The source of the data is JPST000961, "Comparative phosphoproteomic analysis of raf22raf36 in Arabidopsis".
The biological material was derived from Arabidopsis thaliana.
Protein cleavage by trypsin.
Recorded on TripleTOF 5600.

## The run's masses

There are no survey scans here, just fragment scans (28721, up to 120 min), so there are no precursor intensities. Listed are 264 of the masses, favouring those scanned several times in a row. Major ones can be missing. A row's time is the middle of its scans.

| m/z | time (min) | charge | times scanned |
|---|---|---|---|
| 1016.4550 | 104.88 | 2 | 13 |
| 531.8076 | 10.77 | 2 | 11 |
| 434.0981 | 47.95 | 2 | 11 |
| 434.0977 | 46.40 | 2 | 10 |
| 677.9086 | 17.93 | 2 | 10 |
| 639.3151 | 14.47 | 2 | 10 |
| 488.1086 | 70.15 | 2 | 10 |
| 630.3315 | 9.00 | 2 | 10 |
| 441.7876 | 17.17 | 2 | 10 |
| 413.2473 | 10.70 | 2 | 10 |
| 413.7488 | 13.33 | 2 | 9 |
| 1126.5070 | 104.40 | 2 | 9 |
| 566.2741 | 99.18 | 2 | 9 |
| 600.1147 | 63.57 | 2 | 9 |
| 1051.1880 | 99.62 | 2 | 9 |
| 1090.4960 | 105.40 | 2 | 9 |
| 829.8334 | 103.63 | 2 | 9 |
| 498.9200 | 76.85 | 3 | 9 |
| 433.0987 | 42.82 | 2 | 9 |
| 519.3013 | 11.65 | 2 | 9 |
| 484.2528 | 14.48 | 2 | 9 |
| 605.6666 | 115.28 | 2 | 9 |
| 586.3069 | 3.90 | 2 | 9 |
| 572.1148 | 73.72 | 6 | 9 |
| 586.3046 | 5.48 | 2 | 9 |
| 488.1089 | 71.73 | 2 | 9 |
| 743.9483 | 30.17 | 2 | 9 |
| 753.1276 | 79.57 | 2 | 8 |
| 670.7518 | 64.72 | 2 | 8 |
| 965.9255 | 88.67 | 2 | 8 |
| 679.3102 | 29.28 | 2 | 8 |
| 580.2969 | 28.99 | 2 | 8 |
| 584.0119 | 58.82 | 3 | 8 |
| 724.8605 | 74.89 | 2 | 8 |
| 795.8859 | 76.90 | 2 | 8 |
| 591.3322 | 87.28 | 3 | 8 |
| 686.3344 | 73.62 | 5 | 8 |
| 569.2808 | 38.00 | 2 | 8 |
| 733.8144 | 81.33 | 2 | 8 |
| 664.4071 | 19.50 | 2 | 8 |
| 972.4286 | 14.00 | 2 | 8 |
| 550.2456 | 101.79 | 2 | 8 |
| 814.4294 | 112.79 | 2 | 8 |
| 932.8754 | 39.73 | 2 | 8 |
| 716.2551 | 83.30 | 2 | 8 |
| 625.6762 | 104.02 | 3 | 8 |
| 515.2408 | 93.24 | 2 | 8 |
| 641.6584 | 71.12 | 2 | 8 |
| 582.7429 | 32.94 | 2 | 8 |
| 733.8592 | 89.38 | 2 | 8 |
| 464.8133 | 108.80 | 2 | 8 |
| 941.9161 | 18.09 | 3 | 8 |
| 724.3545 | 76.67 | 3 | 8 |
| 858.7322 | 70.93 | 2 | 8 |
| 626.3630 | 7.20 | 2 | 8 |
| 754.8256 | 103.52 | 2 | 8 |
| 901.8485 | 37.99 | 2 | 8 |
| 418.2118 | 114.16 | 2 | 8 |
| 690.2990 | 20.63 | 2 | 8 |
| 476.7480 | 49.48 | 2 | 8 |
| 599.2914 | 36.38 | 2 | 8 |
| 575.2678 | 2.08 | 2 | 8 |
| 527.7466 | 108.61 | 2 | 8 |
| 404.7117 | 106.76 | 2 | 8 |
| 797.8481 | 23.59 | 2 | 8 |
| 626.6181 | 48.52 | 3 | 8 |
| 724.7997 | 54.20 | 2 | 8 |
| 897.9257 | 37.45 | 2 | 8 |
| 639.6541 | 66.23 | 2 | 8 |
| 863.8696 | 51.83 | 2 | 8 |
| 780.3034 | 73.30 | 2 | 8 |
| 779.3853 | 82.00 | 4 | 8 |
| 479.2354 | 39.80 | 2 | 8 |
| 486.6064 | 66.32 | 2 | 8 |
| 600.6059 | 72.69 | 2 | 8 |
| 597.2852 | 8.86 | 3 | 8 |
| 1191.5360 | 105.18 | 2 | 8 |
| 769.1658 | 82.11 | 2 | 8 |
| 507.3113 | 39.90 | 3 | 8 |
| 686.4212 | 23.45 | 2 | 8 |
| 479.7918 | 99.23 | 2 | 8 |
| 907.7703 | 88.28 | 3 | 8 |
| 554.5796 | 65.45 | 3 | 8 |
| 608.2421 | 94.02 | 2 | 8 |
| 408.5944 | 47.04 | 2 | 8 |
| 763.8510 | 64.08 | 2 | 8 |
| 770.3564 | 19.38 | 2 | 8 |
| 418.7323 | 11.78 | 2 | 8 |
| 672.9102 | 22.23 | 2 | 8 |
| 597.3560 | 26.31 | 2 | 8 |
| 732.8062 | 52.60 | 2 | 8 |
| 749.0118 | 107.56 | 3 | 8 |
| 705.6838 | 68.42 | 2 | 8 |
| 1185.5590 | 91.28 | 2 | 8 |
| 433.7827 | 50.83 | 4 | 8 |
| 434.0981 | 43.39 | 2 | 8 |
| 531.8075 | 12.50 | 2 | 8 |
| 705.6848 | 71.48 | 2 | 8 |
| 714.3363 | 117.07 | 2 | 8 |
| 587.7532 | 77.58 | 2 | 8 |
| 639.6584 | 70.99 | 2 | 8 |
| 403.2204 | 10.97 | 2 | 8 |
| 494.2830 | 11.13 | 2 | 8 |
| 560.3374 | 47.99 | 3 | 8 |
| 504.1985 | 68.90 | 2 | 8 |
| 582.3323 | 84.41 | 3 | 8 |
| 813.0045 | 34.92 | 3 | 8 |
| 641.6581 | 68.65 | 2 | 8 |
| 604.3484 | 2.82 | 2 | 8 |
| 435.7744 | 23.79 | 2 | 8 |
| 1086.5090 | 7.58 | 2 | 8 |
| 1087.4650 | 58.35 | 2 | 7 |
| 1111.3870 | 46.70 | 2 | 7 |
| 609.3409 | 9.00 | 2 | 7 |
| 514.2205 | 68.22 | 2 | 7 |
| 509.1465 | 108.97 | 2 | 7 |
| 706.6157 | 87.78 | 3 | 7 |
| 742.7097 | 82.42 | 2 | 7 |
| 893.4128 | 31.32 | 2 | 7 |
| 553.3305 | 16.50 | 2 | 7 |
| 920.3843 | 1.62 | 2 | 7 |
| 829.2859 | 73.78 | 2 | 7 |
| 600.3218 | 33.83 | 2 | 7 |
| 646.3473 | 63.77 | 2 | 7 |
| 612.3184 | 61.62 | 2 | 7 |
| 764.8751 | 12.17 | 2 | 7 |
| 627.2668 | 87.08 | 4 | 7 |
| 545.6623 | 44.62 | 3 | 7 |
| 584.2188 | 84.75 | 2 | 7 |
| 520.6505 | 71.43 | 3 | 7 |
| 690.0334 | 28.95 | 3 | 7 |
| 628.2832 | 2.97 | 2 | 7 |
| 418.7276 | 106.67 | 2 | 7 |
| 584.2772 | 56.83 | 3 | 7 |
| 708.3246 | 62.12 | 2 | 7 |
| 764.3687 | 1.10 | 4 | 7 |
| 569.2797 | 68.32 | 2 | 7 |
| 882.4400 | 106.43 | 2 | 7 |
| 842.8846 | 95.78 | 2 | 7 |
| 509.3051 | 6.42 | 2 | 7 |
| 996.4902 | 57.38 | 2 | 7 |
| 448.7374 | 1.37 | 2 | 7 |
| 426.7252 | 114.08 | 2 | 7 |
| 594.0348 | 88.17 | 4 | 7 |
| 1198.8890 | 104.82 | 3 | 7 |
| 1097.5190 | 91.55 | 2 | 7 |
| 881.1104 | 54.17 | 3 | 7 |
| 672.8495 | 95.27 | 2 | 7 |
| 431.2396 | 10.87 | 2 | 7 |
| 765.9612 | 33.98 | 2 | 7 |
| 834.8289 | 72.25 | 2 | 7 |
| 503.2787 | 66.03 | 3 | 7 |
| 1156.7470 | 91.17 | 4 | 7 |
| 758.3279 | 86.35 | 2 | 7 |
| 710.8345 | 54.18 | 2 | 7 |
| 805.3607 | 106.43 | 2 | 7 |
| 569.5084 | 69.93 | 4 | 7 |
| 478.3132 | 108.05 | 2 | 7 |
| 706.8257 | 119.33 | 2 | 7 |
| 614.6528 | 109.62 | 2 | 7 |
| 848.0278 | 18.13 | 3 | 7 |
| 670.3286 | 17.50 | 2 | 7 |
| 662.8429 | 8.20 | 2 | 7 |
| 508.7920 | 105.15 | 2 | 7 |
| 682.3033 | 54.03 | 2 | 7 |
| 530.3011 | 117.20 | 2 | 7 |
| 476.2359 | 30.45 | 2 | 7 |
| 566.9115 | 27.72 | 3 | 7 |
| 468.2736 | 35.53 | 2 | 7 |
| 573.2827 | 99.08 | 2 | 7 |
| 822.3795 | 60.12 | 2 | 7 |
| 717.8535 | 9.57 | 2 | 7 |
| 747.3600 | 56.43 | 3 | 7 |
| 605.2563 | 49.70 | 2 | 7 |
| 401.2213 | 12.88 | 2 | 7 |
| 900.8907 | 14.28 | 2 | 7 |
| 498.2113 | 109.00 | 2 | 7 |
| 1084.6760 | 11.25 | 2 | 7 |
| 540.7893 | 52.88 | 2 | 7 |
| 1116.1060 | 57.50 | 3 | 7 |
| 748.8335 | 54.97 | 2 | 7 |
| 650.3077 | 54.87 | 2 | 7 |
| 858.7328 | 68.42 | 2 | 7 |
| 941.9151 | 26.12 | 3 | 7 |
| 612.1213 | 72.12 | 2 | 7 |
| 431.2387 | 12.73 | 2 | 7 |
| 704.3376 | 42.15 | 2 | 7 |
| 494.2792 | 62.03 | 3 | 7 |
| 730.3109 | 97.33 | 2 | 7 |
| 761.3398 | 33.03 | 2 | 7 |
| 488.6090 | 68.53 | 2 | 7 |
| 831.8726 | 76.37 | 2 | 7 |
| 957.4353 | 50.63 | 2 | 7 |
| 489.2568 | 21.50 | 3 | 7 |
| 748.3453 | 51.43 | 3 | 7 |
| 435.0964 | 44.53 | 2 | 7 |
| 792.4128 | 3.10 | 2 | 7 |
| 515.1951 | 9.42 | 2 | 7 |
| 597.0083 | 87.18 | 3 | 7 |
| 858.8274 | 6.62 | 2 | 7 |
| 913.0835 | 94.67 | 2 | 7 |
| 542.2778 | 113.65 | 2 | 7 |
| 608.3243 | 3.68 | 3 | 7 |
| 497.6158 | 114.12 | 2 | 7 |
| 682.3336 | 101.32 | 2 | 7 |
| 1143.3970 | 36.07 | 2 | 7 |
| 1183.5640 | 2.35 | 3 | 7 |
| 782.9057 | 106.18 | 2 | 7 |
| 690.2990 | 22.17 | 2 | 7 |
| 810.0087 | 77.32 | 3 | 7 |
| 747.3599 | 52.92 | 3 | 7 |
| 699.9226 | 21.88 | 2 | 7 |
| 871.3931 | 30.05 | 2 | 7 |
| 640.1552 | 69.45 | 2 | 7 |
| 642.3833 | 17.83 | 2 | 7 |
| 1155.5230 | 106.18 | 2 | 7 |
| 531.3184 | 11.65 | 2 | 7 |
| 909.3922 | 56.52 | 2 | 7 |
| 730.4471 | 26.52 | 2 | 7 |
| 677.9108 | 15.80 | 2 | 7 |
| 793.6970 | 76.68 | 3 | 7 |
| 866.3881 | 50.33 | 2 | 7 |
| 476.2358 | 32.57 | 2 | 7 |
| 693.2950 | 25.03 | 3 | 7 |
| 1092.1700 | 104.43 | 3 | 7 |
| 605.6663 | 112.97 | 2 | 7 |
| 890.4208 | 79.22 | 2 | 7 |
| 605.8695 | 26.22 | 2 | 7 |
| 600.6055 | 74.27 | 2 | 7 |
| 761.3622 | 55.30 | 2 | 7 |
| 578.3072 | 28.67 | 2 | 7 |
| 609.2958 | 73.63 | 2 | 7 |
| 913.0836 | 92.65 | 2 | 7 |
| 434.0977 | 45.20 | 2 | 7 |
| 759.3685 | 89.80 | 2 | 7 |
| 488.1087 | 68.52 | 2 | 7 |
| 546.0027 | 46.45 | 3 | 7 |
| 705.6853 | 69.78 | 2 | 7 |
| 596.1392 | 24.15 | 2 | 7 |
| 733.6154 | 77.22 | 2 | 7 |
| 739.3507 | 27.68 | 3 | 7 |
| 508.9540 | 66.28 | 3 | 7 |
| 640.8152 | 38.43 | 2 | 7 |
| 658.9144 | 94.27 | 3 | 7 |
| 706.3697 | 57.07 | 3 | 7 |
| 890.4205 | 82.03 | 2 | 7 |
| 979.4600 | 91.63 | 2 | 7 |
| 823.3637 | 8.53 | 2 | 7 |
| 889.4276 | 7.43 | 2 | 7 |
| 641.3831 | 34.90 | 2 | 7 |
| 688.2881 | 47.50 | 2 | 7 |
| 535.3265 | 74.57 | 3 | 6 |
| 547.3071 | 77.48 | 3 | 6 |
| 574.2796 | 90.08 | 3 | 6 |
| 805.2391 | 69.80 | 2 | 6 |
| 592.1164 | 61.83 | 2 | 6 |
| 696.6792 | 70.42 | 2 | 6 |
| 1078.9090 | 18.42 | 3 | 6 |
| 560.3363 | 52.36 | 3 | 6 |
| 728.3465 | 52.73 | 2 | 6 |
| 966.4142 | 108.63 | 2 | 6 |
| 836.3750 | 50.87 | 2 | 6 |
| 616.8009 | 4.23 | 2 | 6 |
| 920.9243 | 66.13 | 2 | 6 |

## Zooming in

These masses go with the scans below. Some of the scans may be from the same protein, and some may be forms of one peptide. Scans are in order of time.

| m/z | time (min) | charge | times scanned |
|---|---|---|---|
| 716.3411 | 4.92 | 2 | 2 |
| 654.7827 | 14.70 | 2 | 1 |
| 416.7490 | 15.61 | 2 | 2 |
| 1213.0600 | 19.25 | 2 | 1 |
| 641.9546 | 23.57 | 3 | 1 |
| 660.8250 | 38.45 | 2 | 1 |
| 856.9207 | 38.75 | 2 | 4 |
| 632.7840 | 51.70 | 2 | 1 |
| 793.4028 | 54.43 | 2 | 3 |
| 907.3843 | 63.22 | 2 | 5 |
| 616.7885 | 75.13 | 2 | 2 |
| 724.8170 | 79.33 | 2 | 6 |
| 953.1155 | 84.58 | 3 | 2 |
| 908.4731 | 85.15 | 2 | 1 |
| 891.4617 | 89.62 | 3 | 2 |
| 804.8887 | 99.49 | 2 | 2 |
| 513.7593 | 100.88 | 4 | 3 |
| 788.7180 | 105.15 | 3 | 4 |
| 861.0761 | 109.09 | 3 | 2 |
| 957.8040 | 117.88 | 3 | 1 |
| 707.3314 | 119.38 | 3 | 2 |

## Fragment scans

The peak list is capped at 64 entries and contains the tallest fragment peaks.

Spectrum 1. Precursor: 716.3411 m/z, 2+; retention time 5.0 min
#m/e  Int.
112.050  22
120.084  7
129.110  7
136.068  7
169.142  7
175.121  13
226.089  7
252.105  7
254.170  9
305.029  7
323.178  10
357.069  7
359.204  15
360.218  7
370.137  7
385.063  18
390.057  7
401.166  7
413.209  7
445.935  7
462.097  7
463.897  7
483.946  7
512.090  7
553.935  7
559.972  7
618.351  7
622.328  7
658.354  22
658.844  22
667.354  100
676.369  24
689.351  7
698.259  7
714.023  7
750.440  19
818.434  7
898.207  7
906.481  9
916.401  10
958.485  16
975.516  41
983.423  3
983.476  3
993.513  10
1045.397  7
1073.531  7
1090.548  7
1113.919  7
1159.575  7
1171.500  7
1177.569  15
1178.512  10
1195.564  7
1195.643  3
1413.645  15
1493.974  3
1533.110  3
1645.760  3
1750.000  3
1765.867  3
Annotation: [(175.121, "y1 +R"), (359.204, "y3 +PS"), (916.401, "y7"), (1178.512, "y9 +VY"), (906.481, "b7"), (975.516, "b8-H3PO4"), (1159.575, "b10-H3PO4"), (667.354, "p-H3PO4++"), (622.328, "internal PVYYV")]
Assignment: RPVYYVQS[Phospho]PSR - very likely; else RPVYYVQSPS[Phospho]R - long shot

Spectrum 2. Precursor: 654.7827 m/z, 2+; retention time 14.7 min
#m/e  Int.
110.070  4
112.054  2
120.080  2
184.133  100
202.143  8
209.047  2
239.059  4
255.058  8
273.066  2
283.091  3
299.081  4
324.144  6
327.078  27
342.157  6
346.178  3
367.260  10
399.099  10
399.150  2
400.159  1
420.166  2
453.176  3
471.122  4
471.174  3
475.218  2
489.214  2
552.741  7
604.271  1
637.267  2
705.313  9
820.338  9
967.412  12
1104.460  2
Annotation: [(346.178, "y3 +GNR"), (475.218, "y4 +E"), (604.271, "y5 +E"), (705.313, "y6 +T"), (820.338, "y7 +D"), (967.412, "y8 +F"), (1104.460, "y9 +H"), (552.741, "y9++"), (342.157, "b3 +GFH"), (324.144, "b3-H2O"), (400.159, "internal HFD"), (110.070, "immonium H"), (120.080, "immonium F")]
Assignment: GFHFDTEEGNR - near certain

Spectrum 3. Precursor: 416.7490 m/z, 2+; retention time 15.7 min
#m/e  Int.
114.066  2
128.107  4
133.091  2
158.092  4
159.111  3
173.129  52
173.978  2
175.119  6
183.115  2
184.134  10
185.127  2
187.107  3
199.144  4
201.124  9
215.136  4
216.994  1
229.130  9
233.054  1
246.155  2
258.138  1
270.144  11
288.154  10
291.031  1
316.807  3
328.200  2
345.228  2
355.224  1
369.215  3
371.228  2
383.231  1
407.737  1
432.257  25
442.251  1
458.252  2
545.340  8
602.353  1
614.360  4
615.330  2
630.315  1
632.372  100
Annotation: [(175.119, "y1 +R"), (246.155, "y2 +A"), (345.228, "y3 +V"), (432.257, "y4 +S"), (545.340, "y5 +I"), (632.372, "y6 +S"), (201.124, "b2 +SI"), (288.154, "b3 +S"), (158.092, "y1-NH3"), (229.130, "y2-NH3"), (328.200, "y3-NH3"), (614.360, "y6-H2O"), (183.115, "b2-H2O"), (270.144, "b3-H2O"), (383.231, "b4-H2O"), (173.129, "a2"), (407.737, "p-H2O++"), (187.107, "internal SV"), (371.228, "internal ISVA")]
Assignment: SISISVAR - near certain

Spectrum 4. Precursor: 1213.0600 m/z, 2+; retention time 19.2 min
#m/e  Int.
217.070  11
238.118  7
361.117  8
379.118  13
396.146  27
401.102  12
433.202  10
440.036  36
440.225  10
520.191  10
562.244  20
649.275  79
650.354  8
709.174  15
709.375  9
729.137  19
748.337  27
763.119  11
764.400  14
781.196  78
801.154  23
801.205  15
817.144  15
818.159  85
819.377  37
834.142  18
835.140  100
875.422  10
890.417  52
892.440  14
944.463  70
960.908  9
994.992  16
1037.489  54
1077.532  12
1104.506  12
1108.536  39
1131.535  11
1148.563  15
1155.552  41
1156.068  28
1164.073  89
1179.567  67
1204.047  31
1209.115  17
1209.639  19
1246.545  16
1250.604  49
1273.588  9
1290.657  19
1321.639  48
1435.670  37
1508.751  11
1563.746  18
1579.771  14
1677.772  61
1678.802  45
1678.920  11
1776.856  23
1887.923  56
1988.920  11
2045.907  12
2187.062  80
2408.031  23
Annotation: [(433.202, "y3 +EER"), (562.244, "y4 +E"), (649.275, "y5 +S"), (819.377, "y7 +AV"), (890.417, "y8 +A"), (1037.489, "y9 +F"), (1108.536, "y10 +A"), (1179.567, "y11 +A"), (1250.604, "y12 +A"), (1321.639, "y13 +A"), (1435.670, "y14 +N"), (1563.746, "y15 +Q"), (1887.923, "y18 +PIN"), (944.463, "y18++"), (994.992, "y19++ +T"), (2187.062, "y21 +PT"), (748.337, "b7"), (1246.545, "b12"), (1677.772, "b17"), (1776.856, "b18 +V"), (238.118, "b3-H3PO4"), (520.191, "b5-H2O"), (650.354, "b7-H3PO4"), (764.400, "b8-H3PO4"), (892.440, "b9-H3PO4"), (1077.532, "b11-H3PO4"), (1148.563, "b12-H3PO4"), (1290.657, "b14-H3PO4"), (1508.751, "b16-H3PO4"), (1579.771, "b17-H3PO4"), (1164.073, "p-H3PO4++"), (1204.047, "p-H2O++")]
Assignment: S[Phospho]APTTPINQNAAAAFAAVSEEER - very likely; else SAPTT[Phospho]PINQNAAAAFAAVSEEER - long shot; else SAPT[Phospho]TPINQNAAAAFAAVSEEER - long shot

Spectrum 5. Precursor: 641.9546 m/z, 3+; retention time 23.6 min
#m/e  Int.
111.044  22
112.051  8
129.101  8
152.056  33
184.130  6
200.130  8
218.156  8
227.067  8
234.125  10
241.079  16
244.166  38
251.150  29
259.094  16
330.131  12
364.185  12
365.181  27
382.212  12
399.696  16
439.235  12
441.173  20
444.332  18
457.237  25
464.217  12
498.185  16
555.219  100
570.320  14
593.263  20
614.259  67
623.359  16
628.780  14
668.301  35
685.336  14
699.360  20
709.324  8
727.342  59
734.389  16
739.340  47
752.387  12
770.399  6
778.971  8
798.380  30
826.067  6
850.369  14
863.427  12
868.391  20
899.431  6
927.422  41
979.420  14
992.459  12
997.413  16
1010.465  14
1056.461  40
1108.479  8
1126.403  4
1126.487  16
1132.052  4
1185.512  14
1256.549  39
Annotation: [(244.166, "y2 +PK"), (555.219, "y5 +GSS[Phospho]"), (668.301, "y6 +I"), (739.340, "y7 +A"), (868.391, "y8 +E"), (997.413, "y9 +E"), (1126.487, "y10 +E"), (251.150, "b2 +LH"), (614.259, "b5 +SEM[Oxidation]"), (727.342, "b6 +I"), (798.380, "b7 +A"), (399.696, "b7++"), (927.422, "b8 +E"), (464.217, "b8++"), (1056.461, "b9 +E"), (1185.512, "b10 +E"), (593.263, "b10++"), (1256.549, "b11 +A"), (628.780, "b11++"), (129.101, "y1-H2O"), (457.237, "y5-H3PO4"), (570.320, "y6-H3PO4"), (770.399, "y8-H3PO4"), (850.369, "y8-H2O"), (899.431, "y9-H3PO4"), (979.420, "y9-H2O"), (709.324, "b6-H2O"), (734.389, "b7-CH4SO"), (863.427, "b8-CH4SO"), (259.094, "internal EE"), (330.131, "internal AEE")]
Assignment: LHSEM[Oxidation]IAEEEAIGSS[Phospho]PK - very likely; else LHSEM[Oxidation]IAEEEAIGS[Phospho]SPK - long shot

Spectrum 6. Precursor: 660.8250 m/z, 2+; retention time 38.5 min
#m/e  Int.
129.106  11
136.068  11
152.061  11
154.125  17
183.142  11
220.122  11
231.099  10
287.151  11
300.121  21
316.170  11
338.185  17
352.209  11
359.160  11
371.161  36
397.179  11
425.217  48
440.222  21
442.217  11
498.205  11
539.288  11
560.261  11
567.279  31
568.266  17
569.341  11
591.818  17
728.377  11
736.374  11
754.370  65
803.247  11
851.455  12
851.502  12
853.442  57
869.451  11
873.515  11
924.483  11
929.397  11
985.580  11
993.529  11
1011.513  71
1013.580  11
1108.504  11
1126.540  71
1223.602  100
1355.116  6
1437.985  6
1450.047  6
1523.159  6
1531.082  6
Annotation: [(338.185, "y2 +YR"), (425.217, "y3 +S"), (754.370, "y6 +TLD"), (853.442, "y7 +V"), (924.483, "y8 +A"), (1011.513, "y9 +S"), (1126.540, "y10 +D"), (1223.602, "y11 +P"), (397.179, "b4"), (567.279, "b6 +AV"), (736.374, "y6-H2O"), (539.288, "a6"), (300.121, "internal PDS"), (371.161, "internal PDSA")]
Assignment: PPDSAVTLDSYR - near certain

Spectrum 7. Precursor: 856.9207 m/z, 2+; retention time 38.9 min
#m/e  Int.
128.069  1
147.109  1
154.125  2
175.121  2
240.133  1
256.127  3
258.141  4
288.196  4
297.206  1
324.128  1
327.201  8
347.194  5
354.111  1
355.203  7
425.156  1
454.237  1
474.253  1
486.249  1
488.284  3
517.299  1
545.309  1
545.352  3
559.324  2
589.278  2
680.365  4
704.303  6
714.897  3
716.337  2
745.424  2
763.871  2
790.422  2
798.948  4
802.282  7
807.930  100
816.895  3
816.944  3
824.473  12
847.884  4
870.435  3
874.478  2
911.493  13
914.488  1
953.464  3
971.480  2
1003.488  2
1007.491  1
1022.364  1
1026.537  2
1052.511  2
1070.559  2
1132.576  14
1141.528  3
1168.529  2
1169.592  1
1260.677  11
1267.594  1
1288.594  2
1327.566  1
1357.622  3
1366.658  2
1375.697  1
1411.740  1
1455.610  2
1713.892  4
Annotation: [(347.194, "y3 +AEK"), (874.478, "y8"), (1132.576, "y10 +EE"), (1260.677, "y11 +K"), (680.365, "y12++ +V"), (763.871, "y13++ +S[Phospho]"), (354.111, "b3 +SVS[Phospho]"), (1168.529, "b10"), (1267.594, "b11 +V"), (1366.658, "b12 +V"), (258.141, "y2-H2O"), (714.897, "y13-H3PO4++"), (256.127, "b3-H3PO4"), (355.203, "b4-H3PO4"), (870.435, "b8-H3PO4"), (971.480, "b9-H3PO4"), (1169.592, "b11-H3PO4"), (807.930, "p-H3PO4++")]
Assignment: SVS[Phospho]VKEEETVVVAEK - very likely; else S[Phospho]VSVKEEETVVVAEK - long shot

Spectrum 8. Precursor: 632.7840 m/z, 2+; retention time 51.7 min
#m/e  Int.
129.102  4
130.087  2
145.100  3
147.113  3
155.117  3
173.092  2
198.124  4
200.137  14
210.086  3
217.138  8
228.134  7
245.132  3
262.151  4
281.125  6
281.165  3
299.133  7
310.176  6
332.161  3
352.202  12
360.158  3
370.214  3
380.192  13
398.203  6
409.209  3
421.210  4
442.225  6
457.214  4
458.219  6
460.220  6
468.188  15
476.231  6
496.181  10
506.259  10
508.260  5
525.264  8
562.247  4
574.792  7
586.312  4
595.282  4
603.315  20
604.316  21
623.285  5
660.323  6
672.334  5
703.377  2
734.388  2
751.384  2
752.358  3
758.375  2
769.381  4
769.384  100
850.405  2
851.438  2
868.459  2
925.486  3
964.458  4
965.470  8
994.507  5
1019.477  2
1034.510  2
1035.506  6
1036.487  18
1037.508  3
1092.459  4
Annotation: [(147.113, "y1 +K"), (310.176, "y2 +Y"), (525.264, "y4 +SQ"), (672.334, "y5 +F"), (769.384, "y6 +P"), (868.459, "y7 +V"), (925.486, "y8 +G"), (1092.459, "y9 +S[Phospho]"), (173.092, "b2 +AT"), (496.181, "b5 +S[Phospho]GV"), (129.102, "y1-H2O"), (130.087, "y1-NH3"), (421.210, "y3-NH3"), (751.384, "y6-H2O"), (752.358, "y6-NH3"), (851.438, "y7-NH3"), (994.507, "y9-H3PO4"), (299.133, "b4-H3PO4"), (398.203, "b5-H3PO4"), (145.100, "a2"), (468.188, "a5"), (332.161, "internal PFS"), (460.220, "internal PFSQ"), (623.285, "internal PFSQY")]
Assignment: ATS[Phospho]GVPFSQYK - near certain

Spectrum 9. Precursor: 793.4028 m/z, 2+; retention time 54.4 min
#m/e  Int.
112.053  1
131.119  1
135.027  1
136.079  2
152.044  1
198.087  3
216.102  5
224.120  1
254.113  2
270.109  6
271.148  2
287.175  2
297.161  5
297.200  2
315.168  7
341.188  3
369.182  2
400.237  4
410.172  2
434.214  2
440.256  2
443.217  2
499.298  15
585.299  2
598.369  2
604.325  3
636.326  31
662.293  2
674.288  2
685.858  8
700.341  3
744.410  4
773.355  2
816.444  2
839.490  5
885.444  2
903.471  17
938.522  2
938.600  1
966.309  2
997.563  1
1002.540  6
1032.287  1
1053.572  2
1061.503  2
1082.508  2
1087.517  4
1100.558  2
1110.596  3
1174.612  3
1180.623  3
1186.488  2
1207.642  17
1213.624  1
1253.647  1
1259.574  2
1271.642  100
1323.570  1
Annotation: [(499.298, "y5"), (598.369, "y6 +V"), (816.444, "y8 +AM[Oxidation]"), (903.471, "y9 +S"), (1002.540, "y10 +V"), (1174.612, "y12 +GD"), (1271.642, "y13 +P"), (636.326, "y13++"), (685.858, "y14++ +V"), (216.102, "b2 +NT"), (315.168, "b3 +V"), (1087.517, "b11"), (885.444, "y9-H2O"), (1053.572, "y11-CH4SO"), (1100.558, "y11-NH3"), (1110.596, "y12-CH4SO"), (1207.642, "y13-CH4SO"), (1253.647, "y13-H2O"), (604.325, "y13-CH4SO++"), (198.087, "b2-H2O"), (297.161, "b3-H2O"), (287.175, "a3"), (270.109, "internal PGD")]
Assignment: NTVPGDVSAM[Oxidation]VPGGIR - near certain

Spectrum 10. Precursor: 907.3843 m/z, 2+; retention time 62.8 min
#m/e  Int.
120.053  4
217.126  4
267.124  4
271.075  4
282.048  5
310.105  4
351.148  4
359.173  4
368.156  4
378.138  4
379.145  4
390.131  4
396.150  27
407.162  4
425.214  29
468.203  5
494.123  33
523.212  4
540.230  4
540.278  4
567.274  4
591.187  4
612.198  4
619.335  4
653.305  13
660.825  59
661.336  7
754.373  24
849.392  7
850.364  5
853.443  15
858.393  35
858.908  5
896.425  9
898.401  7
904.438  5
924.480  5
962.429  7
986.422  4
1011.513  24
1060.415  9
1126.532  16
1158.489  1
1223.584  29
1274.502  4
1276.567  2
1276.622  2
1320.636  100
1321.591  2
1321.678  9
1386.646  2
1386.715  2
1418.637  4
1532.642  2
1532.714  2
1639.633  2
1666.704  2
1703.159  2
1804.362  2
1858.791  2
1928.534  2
Compared with scan 6, this peptide measures about 493.12 Da heavier. The peaks in common include scan 6's y3, y6, y7, y8, y9, y10 and y11. Shifted by that mass: that scan's b6 to 1060.415 (b10 here).
Annotation: [(425.214, "y3 +SYR"), (754.373, "y6 +TLD"), (853.443, "y7 +V"), (924.480, "y8 +A"), (1011.513, "y9 +S"), (1126.532, "y10 +D"), (1223.584, "y11 +P"), (1320.636, "y12 +P"), (660.825, "y12++"), (1532.714, "y14 +PD"), (850.364, "y15++ +S[Phospho]"), (282.048, "b2 +NS[Phospho]"), (494.123, "b4 +PD"), (591.187, "b5 +P"), (1060.415, "b10"), (1639.633, "b15"), (523.212, "y4-NH3"), (1418.637, "y13-NH3"), (396.150, "b4-H3PO4"), (962.429, "b10-H3PO4"), (858.393, "p-H3PO4++"), (567.274, "internal PPDSAV")]
Assignment: NS[Phospho]PDPPDSAVTLDSYR - near certain

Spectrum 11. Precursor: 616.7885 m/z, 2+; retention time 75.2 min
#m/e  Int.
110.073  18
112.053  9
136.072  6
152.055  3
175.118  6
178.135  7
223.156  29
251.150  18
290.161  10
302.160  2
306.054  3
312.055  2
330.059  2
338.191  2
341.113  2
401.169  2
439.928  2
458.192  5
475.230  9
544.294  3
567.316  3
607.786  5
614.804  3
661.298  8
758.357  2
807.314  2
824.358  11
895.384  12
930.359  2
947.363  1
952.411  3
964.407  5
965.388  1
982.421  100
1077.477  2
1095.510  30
Annotation: [(175.118, "y1 +R"), (475.230, "y4 +GNE"), (661.298, "y6 +GE"), (824.358, "y7 +Y"), (895.384, "y8 +A"), (982.421, "y9 +S"), (1095.510, "y10 +I"), (251.150, "b2 +HI"), (758.357, "b7"), (458.192, "y4-NH3"), (807.314, "y7-NH3"), (964.407, "y9-H2O"), (965.388, "y9-NH3"), (1077.477, "y10-H2O"), (223.156, "a2"), (607.786, "p-H2O++"), (110.073, "immonium H")]
Assignment: HISAYGEGNER - near certain

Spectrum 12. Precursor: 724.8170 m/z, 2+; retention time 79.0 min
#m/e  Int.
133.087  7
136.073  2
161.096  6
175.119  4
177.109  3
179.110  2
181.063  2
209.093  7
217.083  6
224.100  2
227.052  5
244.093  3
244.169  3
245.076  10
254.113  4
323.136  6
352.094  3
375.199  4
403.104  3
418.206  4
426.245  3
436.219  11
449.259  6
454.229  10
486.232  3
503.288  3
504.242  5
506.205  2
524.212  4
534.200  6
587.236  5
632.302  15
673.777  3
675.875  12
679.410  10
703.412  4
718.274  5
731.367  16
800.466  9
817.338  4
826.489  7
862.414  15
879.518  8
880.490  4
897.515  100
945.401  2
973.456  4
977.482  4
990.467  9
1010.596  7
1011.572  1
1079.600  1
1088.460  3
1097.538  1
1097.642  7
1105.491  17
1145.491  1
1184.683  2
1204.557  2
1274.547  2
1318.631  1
Annotation: [(175.119, "y1 +R"), (375.199, "y3 +AE"), (504.242, "y4 +E"), (632.302, "y5 +Q"), (731.367, "y6 +V"), (862.414, "y7 +M"), (990.467, "y8 +Q"), (1105.491, "y9 +D"), (1204.557, "y10 +V"), (245.076, "b2 +DE"), (587.236, "b5 +VDQ"), (718.274, "b6 +M"), (817.338, "b7 +V"), (945.401, "b8 +Q"), (1145.491, "b10 +EA"), (486.232, "y4-H2O"), (973.456, "y8-NH3"), (1088.460, "y9-NH3"), (217.083, "a2")]
Assignment: DEVDQMVQEAER - near certain

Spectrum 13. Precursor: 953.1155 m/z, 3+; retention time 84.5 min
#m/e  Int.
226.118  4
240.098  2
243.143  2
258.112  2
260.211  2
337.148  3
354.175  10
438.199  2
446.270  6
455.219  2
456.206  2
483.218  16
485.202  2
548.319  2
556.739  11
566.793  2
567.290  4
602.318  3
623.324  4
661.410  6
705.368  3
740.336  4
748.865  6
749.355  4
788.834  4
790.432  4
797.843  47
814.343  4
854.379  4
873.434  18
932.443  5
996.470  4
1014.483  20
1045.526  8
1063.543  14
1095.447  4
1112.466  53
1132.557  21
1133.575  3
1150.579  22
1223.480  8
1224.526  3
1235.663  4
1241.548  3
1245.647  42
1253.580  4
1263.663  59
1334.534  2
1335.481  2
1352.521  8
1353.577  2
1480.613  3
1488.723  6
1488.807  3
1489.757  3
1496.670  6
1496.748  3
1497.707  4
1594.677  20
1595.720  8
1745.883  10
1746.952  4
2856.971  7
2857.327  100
Annotation: [(814.343, "y7"), (1112.466, "y10 +PNS"), (556.739, "y10++"), (1594.677, "y14"), (797.843, "y14++"), (854.379, "y15++ +L"), (548.319, "b5"), (661.410, "b6 +I"), (790.432, "b7 +E"), (1063.543, "b10 +DSA"), (1150.579, "b11 +S"), (1263.663, "b12 +L"), (1745.883, "b16"), (873.434, "b16++"), (602.318, "y6-H3PO4"), (1014.483, "y10-H3PO4"), (1095.447, "y10-NH3"), (1223.480, "y11-H2O"), (1352.521, "y12-NH3"), (1480.613, "y13-NH3"), (1496.670, "y14-H3PO4"), (748.865, "y14-H3PO4++"), (788.834, "y14-H2O++"), (1045.526, "b10-H2O"), (1132.557, "b11-H2O"), (566.793, "b11-H2O++"), (1245.647, "b12-H2O"), (623.324, "b12-H2O++"), (1235.663, "a12"), (2857.327, "p"), (226.118, "internal PQ"), (240.098, "internal QE-H2O"), (258.112, "internal QE"), (354.175, "internal PQQ"), (483.218, "internal PQQE")]
Assignment: SLPLHIEDSASLPQQEPNSNSS[Phospho]GEIK - toss-up; else SLPLHIEDSASLPQQEPNSNS[Phospho]SGEIK - toss-up

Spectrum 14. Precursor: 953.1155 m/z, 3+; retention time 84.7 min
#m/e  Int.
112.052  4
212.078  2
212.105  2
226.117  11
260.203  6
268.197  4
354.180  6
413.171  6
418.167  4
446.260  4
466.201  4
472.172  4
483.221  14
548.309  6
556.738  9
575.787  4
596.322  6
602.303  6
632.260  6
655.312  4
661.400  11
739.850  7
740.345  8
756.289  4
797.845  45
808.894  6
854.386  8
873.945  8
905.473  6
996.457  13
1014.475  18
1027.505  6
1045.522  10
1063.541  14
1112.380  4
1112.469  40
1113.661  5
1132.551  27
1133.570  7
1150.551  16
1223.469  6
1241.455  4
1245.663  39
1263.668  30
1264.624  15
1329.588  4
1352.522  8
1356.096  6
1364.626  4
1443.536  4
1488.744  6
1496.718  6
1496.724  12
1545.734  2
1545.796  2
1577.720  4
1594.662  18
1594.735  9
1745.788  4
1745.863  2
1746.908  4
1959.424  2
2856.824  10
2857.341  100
Annotation: [(446.260, "y4"), (1112.469, "y10"), (556.738, "y10++"), (1594.662, "y14"), (797.845, "y14++"), (854.386, "y15++ +L"), (548.309, "b5"), (661.400, "b6 +I"), (905.473, "b8 +ED"), (1063.541, "b10 +SA"), (1150.551, "b11 +S"), (575.787, "b11++"), (1263.668, "b12 +L"), (1488.744, "b14 +PQ"), (1745.863, "b16 +QE"), (1356.096, "b25++"), (602.303, "y6-H3PO4"), (1014.475, "y10-H3PO4"), (1352.522, "y12-NH3"), (1496.718, "y14-H3PO4"), (1045.522, "b10-H2O"), (1132.551, "b11-H2O"), (1245.663, "b12-H2O"), (212.105, "internal PN"), (226.117, "internal PQ"), (483.221, "internal PQQE")]
Assignment: SLPLHIEDSASLPQQEPNSNS[Phospho]SGEIK - toss-up; else SLPLHIEDSASLPQQEPNSNSS[Phospho]GEIK - long shot; else SLPLHIEDSASLPQQEPNS[Phospho]NSSGEIK - long shot

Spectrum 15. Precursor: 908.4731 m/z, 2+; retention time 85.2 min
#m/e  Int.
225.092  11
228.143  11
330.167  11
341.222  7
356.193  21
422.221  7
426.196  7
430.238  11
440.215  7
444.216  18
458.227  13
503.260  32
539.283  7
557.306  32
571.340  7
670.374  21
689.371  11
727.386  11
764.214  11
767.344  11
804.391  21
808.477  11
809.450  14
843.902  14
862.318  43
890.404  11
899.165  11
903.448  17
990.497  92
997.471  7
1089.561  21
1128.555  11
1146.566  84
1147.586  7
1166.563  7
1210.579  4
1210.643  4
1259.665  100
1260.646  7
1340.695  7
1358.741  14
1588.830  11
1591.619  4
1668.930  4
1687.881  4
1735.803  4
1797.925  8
Annotation: [(356.193, "y3 +SHL"), (503.260, "y4 +F"), (689.371, "y6 +SV"), (804.391, "y7 +D"), (903.448, "y8 +V"), (990.497, "y9 +S"), (1089.561, "y10 +V"), (1146.566, "y11 +G"), (1259.665, "y12 +L"), (1358.741, "y13 +V"), (1588.830, "y15 +TE"), (458.227, "b4"), (670.374, "b6 +VL"), (727.386, "b7 +G"), (1128.555, "y11-H2O"), (1340.695, "y13-H2O"), (440.215, "b4-H2O"), (539.283, "b5-H2O"), (809.450, "b8-NH3"), (330.167, "internal TEV")]
Assignment: LNTEVLGVSVDSVFSHL - near certain

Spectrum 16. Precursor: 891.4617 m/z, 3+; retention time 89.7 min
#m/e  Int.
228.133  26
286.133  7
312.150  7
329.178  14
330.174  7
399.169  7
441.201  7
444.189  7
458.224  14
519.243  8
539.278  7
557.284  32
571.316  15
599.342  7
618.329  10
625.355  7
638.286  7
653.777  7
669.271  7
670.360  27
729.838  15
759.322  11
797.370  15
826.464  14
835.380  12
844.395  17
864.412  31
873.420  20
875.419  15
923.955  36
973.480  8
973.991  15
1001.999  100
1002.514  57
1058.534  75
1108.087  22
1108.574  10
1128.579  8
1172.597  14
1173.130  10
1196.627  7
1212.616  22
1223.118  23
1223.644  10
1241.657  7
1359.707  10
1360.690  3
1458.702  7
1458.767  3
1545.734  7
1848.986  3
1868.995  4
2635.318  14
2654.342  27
Against scan 15, the neutral mass is about 856.43 Da heavier. The peaks in common include that scan's b4. Shifted by that mass: that scan's y3 to 1212.616 (y10 here), y4 to 1359.707 (y11 here).
Annotation: [(519.243, "y4"), (618.329, "y5 +V"), (1212.616, "y10"), (1359.707, "y11 +F"), (1458.767, "y12 +V"), (923.955, "y16++"), (973.480, "y17++ +V"), (1001.999, "y18++ +G"), (1058.534, "y19++ +L"), (1108.087, "y20++ +V"), (1172.597, "y21++ +E"), (1223.118, "y22++ +T"), (228.133, "b2 +LN"), (329.178, "b3 +T"), (458.224, "b4 +E"), (557.284, "b5 +V"), (826.464, "b8 +LGV"), (1868.995, "b18"), (1108.574, "y9-NH3"), (312.150, "b3-NH3"), (441.201, "b4-NH3"), (539.278, "b5-H2O"), (1196.627, "b12-H2O")]
Assignment: LNTEVLGVSVDSVFSHLAWVQTDR - near certain

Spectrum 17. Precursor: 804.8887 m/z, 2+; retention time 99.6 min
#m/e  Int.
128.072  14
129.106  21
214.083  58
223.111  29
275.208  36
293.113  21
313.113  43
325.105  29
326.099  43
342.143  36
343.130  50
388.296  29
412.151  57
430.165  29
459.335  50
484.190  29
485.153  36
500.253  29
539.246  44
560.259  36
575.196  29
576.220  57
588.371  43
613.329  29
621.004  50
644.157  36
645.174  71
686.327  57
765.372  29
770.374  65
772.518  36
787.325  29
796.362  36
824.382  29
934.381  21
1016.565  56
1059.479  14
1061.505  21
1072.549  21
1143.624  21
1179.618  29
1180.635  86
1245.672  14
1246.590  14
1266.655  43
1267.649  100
Annotation: [(275.208, "y2 +KK"), (388.296, "y3 +L"), (459.335, "y4 +A"), (588.371, "y5 +E"), (1016.565, "y9"), (1179.618, "y10 +Y"), (1266.655, "y11 +S"), (214.083, "b2 +[Acetyl]-GN"), (343.130, "b3 +E"), (430.165, "b4 +S"), (326.099, "b3-NH3"), (412.151, "b4-H2O")]
Assignment: [Acetyl]-GNESYEDAIEALKK - near certain

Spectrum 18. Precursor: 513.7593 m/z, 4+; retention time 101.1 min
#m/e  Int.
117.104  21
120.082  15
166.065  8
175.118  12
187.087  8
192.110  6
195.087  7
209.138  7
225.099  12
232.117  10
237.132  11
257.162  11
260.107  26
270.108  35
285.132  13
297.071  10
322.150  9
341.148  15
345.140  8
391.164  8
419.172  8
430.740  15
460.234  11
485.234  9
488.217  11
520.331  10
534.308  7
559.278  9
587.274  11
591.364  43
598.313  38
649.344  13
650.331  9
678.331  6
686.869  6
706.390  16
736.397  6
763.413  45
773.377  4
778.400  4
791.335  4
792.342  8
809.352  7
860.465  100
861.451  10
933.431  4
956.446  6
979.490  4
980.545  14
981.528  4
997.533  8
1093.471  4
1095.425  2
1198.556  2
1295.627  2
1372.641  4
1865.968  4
Annotation: [(175.118, "y1 +R"), (520.331, "y4 +FVV"), (591.364, "y5 +A"), (706.390, "y6 +D"), (763.413, "y7 +G"), (860.465, "y8 +P"), (430.740, "y8++"), (997.533, "y9 +H"), (736.397, "y13++"), (598.313, "y16+++ +PSH"), (260.107, "b2 +VC[Carbamidomethyl]"), (257.162, "y2-NH3"), (225.099, "internal SH"), (270.108, "internal PGD"), (322.150, "internal PSH"), (341.148, "internal PGDA"), (391.164, "internal GDAF"), (488.217, "internal PGDAF"), (534.308, "internal PSHVL"), (120.082, "immonium F")]
Assignment: VC[Carbamidomethyl]PSHVLDFHPGDAFVVR - near certain

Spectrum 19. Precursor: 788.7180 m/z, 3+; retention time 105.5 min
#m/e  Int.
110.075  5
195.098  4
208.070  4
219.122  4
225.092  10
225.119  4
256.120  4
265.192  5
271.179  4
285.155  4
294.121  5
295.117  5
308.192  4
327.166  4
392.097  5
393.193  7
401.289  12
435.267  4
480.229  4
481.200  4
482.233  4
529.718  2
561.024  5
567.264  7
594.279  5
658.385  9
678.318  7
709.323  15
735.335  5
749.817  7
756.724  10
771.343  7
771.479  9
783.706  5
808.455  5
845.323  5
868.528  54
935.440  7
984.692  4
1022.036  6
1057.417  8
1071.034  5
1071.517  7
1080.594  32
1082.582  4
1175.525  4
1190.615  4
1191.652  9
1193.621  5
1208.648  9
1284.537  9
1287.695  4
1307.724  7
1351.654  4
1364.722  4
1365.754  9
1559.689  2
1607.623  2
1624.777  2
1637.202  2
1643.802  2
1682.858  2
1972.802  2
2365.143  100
Annotation: [(401.289, "y3 +ILR"), (658.385, "y6 +AAD"), (771.479, "y7 +I"), (868.528, "y8 +P"), (1080.594, "y10 +PD"), (1208.648, "y11 +Q"), (1307.724, "y12 +V"), (392.097, "b3 +S[Phospho]HS"), (1057.417, "b10"), (1284.537, "b12 +VQ"), (271.179, "y2-NH3"), (1191.652, "y11-NH3"), (1022.036, "y20-NH3++"), (294.121, "b3-H3PO4"), (393.193, "b4-H3PO4"), (480.229, "b5-H3PO4"), (845.323, "b8-H2O"), (285.155, "internal GVQ")]
Assignment: S[Phospho]HSVSGDLHGVQPDPIAADILR - likely; else SHS[Phospho]VSGDLHGVQPDPIAADILR - long shot

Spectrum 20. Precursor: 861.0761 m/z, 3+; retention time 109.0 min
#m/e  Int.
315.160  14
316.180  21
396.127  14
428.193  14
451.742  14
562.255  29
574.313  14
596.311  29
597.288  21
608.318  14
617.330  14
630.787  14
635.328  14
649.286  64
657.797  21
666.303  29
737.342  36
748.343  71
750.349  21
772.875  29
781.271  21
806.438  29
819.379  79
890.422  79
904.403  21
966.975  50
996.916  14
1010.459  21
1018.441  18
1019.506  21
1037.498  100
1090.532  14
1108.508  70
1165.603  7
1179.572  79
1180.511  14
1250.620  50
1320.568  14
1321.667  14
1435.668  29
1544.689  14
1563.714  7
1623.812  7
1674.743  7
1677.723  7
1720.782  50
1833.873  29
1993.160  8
Against scan 4, this peptide measures about 156.10 Da heavier. Recurring here: scan 4's y5, y7, y8, y9, y11, y12, y14 and y15. Moved by the same mass: that scan's b17 to 1833.873 (b18 here).
Annotation: [(562.255, "y4"), (649.286, "y5 +S"), (748.343, "y6 +V"), (819.379, "y7 +A"), (890.422, "y8 +A"), (1037.498, "y9 +F"), (1108.508, "y10 +A"), (1179.572, "y11 +A"), (1250.620, "y12 +A"), (1435.668, "y14 +NA"), (1563.714, "y15 +Q"), (630.787, "b11++"), (666.303, "b12++ +A"), (737.342, "b14++ +AA"), (772.875, "b15++ +A"), (1833.873, "b18 +FAA"), (966.975, "b19++ +V"), (1090.532, "y10-H2O"), (596.311, "b6-H3PO4"), (806.438, "b8-H3PO4"), (617.330, "b12-H3PO4++"), (657.797, "b12-NH3++"), (1674.743, "b16-NH3")]
Assignment: RSAPTT[Phospho]PINQNAAAAFAAVSEEER - toss-up; else RS[Phospho]APTTPINQNAAAAFAAVSEEER - long shot; else RSAPT[Phospho]TPINQNAAAAFAAVSEEER - long shot

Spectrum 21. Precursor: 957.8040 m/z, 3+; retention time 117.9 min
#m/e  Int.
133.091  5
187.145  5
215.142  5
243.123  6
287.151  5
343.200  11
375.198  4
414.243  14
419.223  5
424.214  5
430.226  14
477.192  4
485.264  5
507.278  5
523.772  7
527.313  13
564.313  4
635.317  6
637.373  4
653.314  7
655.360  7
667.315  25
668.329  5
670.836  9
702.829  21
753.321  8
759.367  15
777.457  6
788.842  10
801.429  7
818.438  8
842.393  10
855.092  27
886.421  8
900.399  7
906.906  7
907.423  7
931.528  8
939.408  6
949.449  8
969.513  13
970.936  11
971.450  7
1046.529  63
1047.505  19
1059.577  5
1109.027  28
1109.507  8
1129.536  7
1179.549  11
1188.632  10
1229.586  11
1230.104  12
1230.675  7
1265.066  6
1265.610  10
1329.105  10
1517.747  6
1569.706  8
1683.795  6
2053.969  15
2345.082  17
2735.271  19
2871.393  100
Annotation: [(430.226, "y4"), (801.429, "y7 +GWK"), (969.513, "y9 +PA"), (485.264, "y9++"), (1129.536, "y10 +C[Carbamidomethyl]"), (1569.706, "y14"), (1683.795, "y15 +N"), (842.393, "y15++"), (906.906, "y16++ +E"), (970.936, "y17++ +Q"), (2053.969, "y18 +I"), (1109.027, "y19++ +Y"), (2345.082, "y20 +Q"), (1229.586, "y21++ +L"), (886.421, "y23+++ +QA"), (215.142, "b2 +TL"), (343.200, "b3 +Q"), (527.313, "b5 +AL"), (818.438, "b7 +QY"), (931.528, "b8 +I"), (1059.577, "b9 +Q"), (1188.632, "b10 +E"), (637.373, "b6-H2O"), (187.145, "a2"), (2871.393, "p")]
Assignment: TLQALQYIQENPDEVC[Carbamidomethyl]PAGWKPGEK - near certain

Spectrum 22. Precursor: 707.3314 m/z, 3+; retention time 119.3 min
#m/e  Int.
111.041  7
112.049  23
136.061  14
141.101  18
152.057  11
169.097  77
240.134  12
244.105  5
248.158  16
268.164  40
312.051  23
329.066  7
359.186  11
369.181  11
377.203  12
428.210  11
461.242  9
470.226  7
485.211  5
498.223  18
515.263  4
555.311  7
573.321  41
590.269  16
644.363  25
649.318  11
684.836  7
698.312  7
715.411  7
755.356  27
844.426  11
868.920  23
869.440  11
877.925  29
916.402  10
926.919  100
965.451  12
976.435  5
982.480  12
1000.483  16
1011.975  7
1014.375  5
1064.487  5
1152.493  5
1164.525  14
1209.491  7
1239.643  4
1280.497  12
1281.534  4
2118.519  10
Annotation: [(248.158, "y2 +TK"), (377.203, "y3 +E"), (573.321, "y5 +PV"), (644.363, "y6 +A"), (715.411, "y7 +A"), (844.426, "y8 +E"), (926.919, "y17++"), (976.435, "y18++ +V"), (1011.975, "y19++ +A"), (169.097, "b2 +PA"), (268.164, "b3 +V"), (359.186, "y3-H2O"), (555.311, "y5-H2O"), (1000.483, "y10-H3PO4"), (877.925, "y17-H3PO4++"), (141.101, "a2"), (240.134, "internal PAA")]
Assignment: PAVPAAEEEKS[Phospho]SEAAPVETK - toss-up; else PAVPAAEEEKSS[Phospho]EAAPVETK - toss-up

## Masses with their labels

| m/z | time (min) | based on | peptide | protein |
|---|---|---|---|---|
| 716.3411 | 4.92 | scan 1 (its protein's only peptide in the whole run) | RPVYYVQS[Phospho]PSR (site uncertain) | Late embryogenesis abundant protein LEA-2 subgroup domain-containing protein (A0A5S9WPI9) (rests on one peptide) |
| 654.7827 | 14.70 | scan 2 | GFHFDTEEGNR | TIG |
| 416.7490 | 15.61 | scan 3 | SISISVAR | KRT1 of Homo sapiens (or a close relative), a contaminant |
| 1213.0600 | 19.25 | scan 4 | S[Phospho]APTTPINQNAAAAFAAVSEEER (site uncertain) | PCK1 |
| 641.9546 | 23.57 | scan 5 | LHSEM[Oxidation]IAEEEAIGSS[Phospho]PK (site uncertain) | SH3P1 |
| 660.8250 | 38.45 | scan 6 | PPDSAVTLDSYR | DCD (Development and Cell Death) domain protein (F4IUS3) |
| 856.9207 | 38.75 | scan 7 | SVS[Phospho]VKEEETVVVAEK (site uncertain) | PATL1 |
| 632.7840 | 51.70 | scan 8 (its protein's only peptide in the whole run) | ATS[Phospho]GVPFSQYK | VAC14 (rests on one peptide) |
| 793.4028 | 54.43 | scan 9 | NTVPGDVSAM[Oxidation]VPGGIR | SHM1 (or a close relative) |
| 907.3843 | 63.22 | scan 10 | NS[Phospho]PDPPDSAVTLDSYR | DCD (Development and Cell Death) domain protein (F4IUS3) |
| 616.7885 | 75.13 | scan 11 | HISAYGEGNER | GLN2 (or a close relative) |
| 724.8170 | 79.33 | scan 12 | DEVDQMVQEAER | HSP70-6 |
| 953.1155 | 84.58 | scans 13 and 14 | SLPLHIEDSASLPQQEPNSNSS[Phospho]GEIK (site uncertain) | SH3P1 |
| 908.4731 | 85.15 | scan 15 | LNTEVLGVSVDSVFSHL | BAS1 (or a close relative) |
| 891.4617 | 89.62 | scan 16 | LNTEVLGVSVDSVFSHLAWVQTDR | BAS1 (or a close relative) |
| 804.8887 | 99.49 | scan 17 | [Acetyl]-GNESYEDAIEALKK | BCA2 |
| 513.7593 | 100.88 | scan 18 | VC[Carbamidomethyl]PSHVLDFHPGDAFVVR | BCA2 |
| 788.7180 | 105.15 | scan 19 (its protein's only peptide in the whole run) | S[Phospho]HSVSGDLHGVQPDPIAADILR (site uncertain) | AMPD (rests on one peptide) |
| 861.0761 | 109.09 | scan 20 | RSAPTT[Phospho]PINQNAAAAFAAVSEEER (site uncertain) | PCK1 |
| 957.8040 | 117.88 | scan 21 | TLQALQYIQENPDEVC[Carbamidomethyl]PAGWKPGEK | BAS1 |
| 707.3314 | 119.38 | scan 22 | PAVPAAEEEKS[Phospho]SEAAPVETK (site uncertain) | PATL1 |

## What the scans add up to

- Scans 4 and 20: 2 peptides of Phosphoenolpyruvate carboxykinase (ATP) 1 (PCK1, Q9T074). These scans cover residues 61-84 of its 671 residues.
- Scans 5, 13 and 14: 2 peptides of SH3 domain-containing protein 1 (SH3P1, Q9C865). These scans cover residues 250-292 of its 439 residues.
- Scans 6 and 10: 2 peptides of DCD (Development and Cell Death) domain protein (At2g32910, F4IUS3). These scans cover residues 598-613 of its 691 residues.
- Scans 7 and 22: 2 peptides of Patellin-1 (PATL1, Q56WK6). These scans cover residues 69-83 and 158-177 of its 573 residues.
- Scans 15, 16 and 21: 3 peptides of 2-Cys peroxiredoxin BAS1, chloroplastic (BAS1, Q96291). These scans cover residues 136-159 and 226-250 of its 266 residues. 2 of the peptides could also come from a close relative.
- Scans 17 and 18: 2 peptides of Beta carbonic anhydrase 2, chloroplastic (BCA2, P42737). These scans cover residues 74-87 and 167-184 of its 331 residues.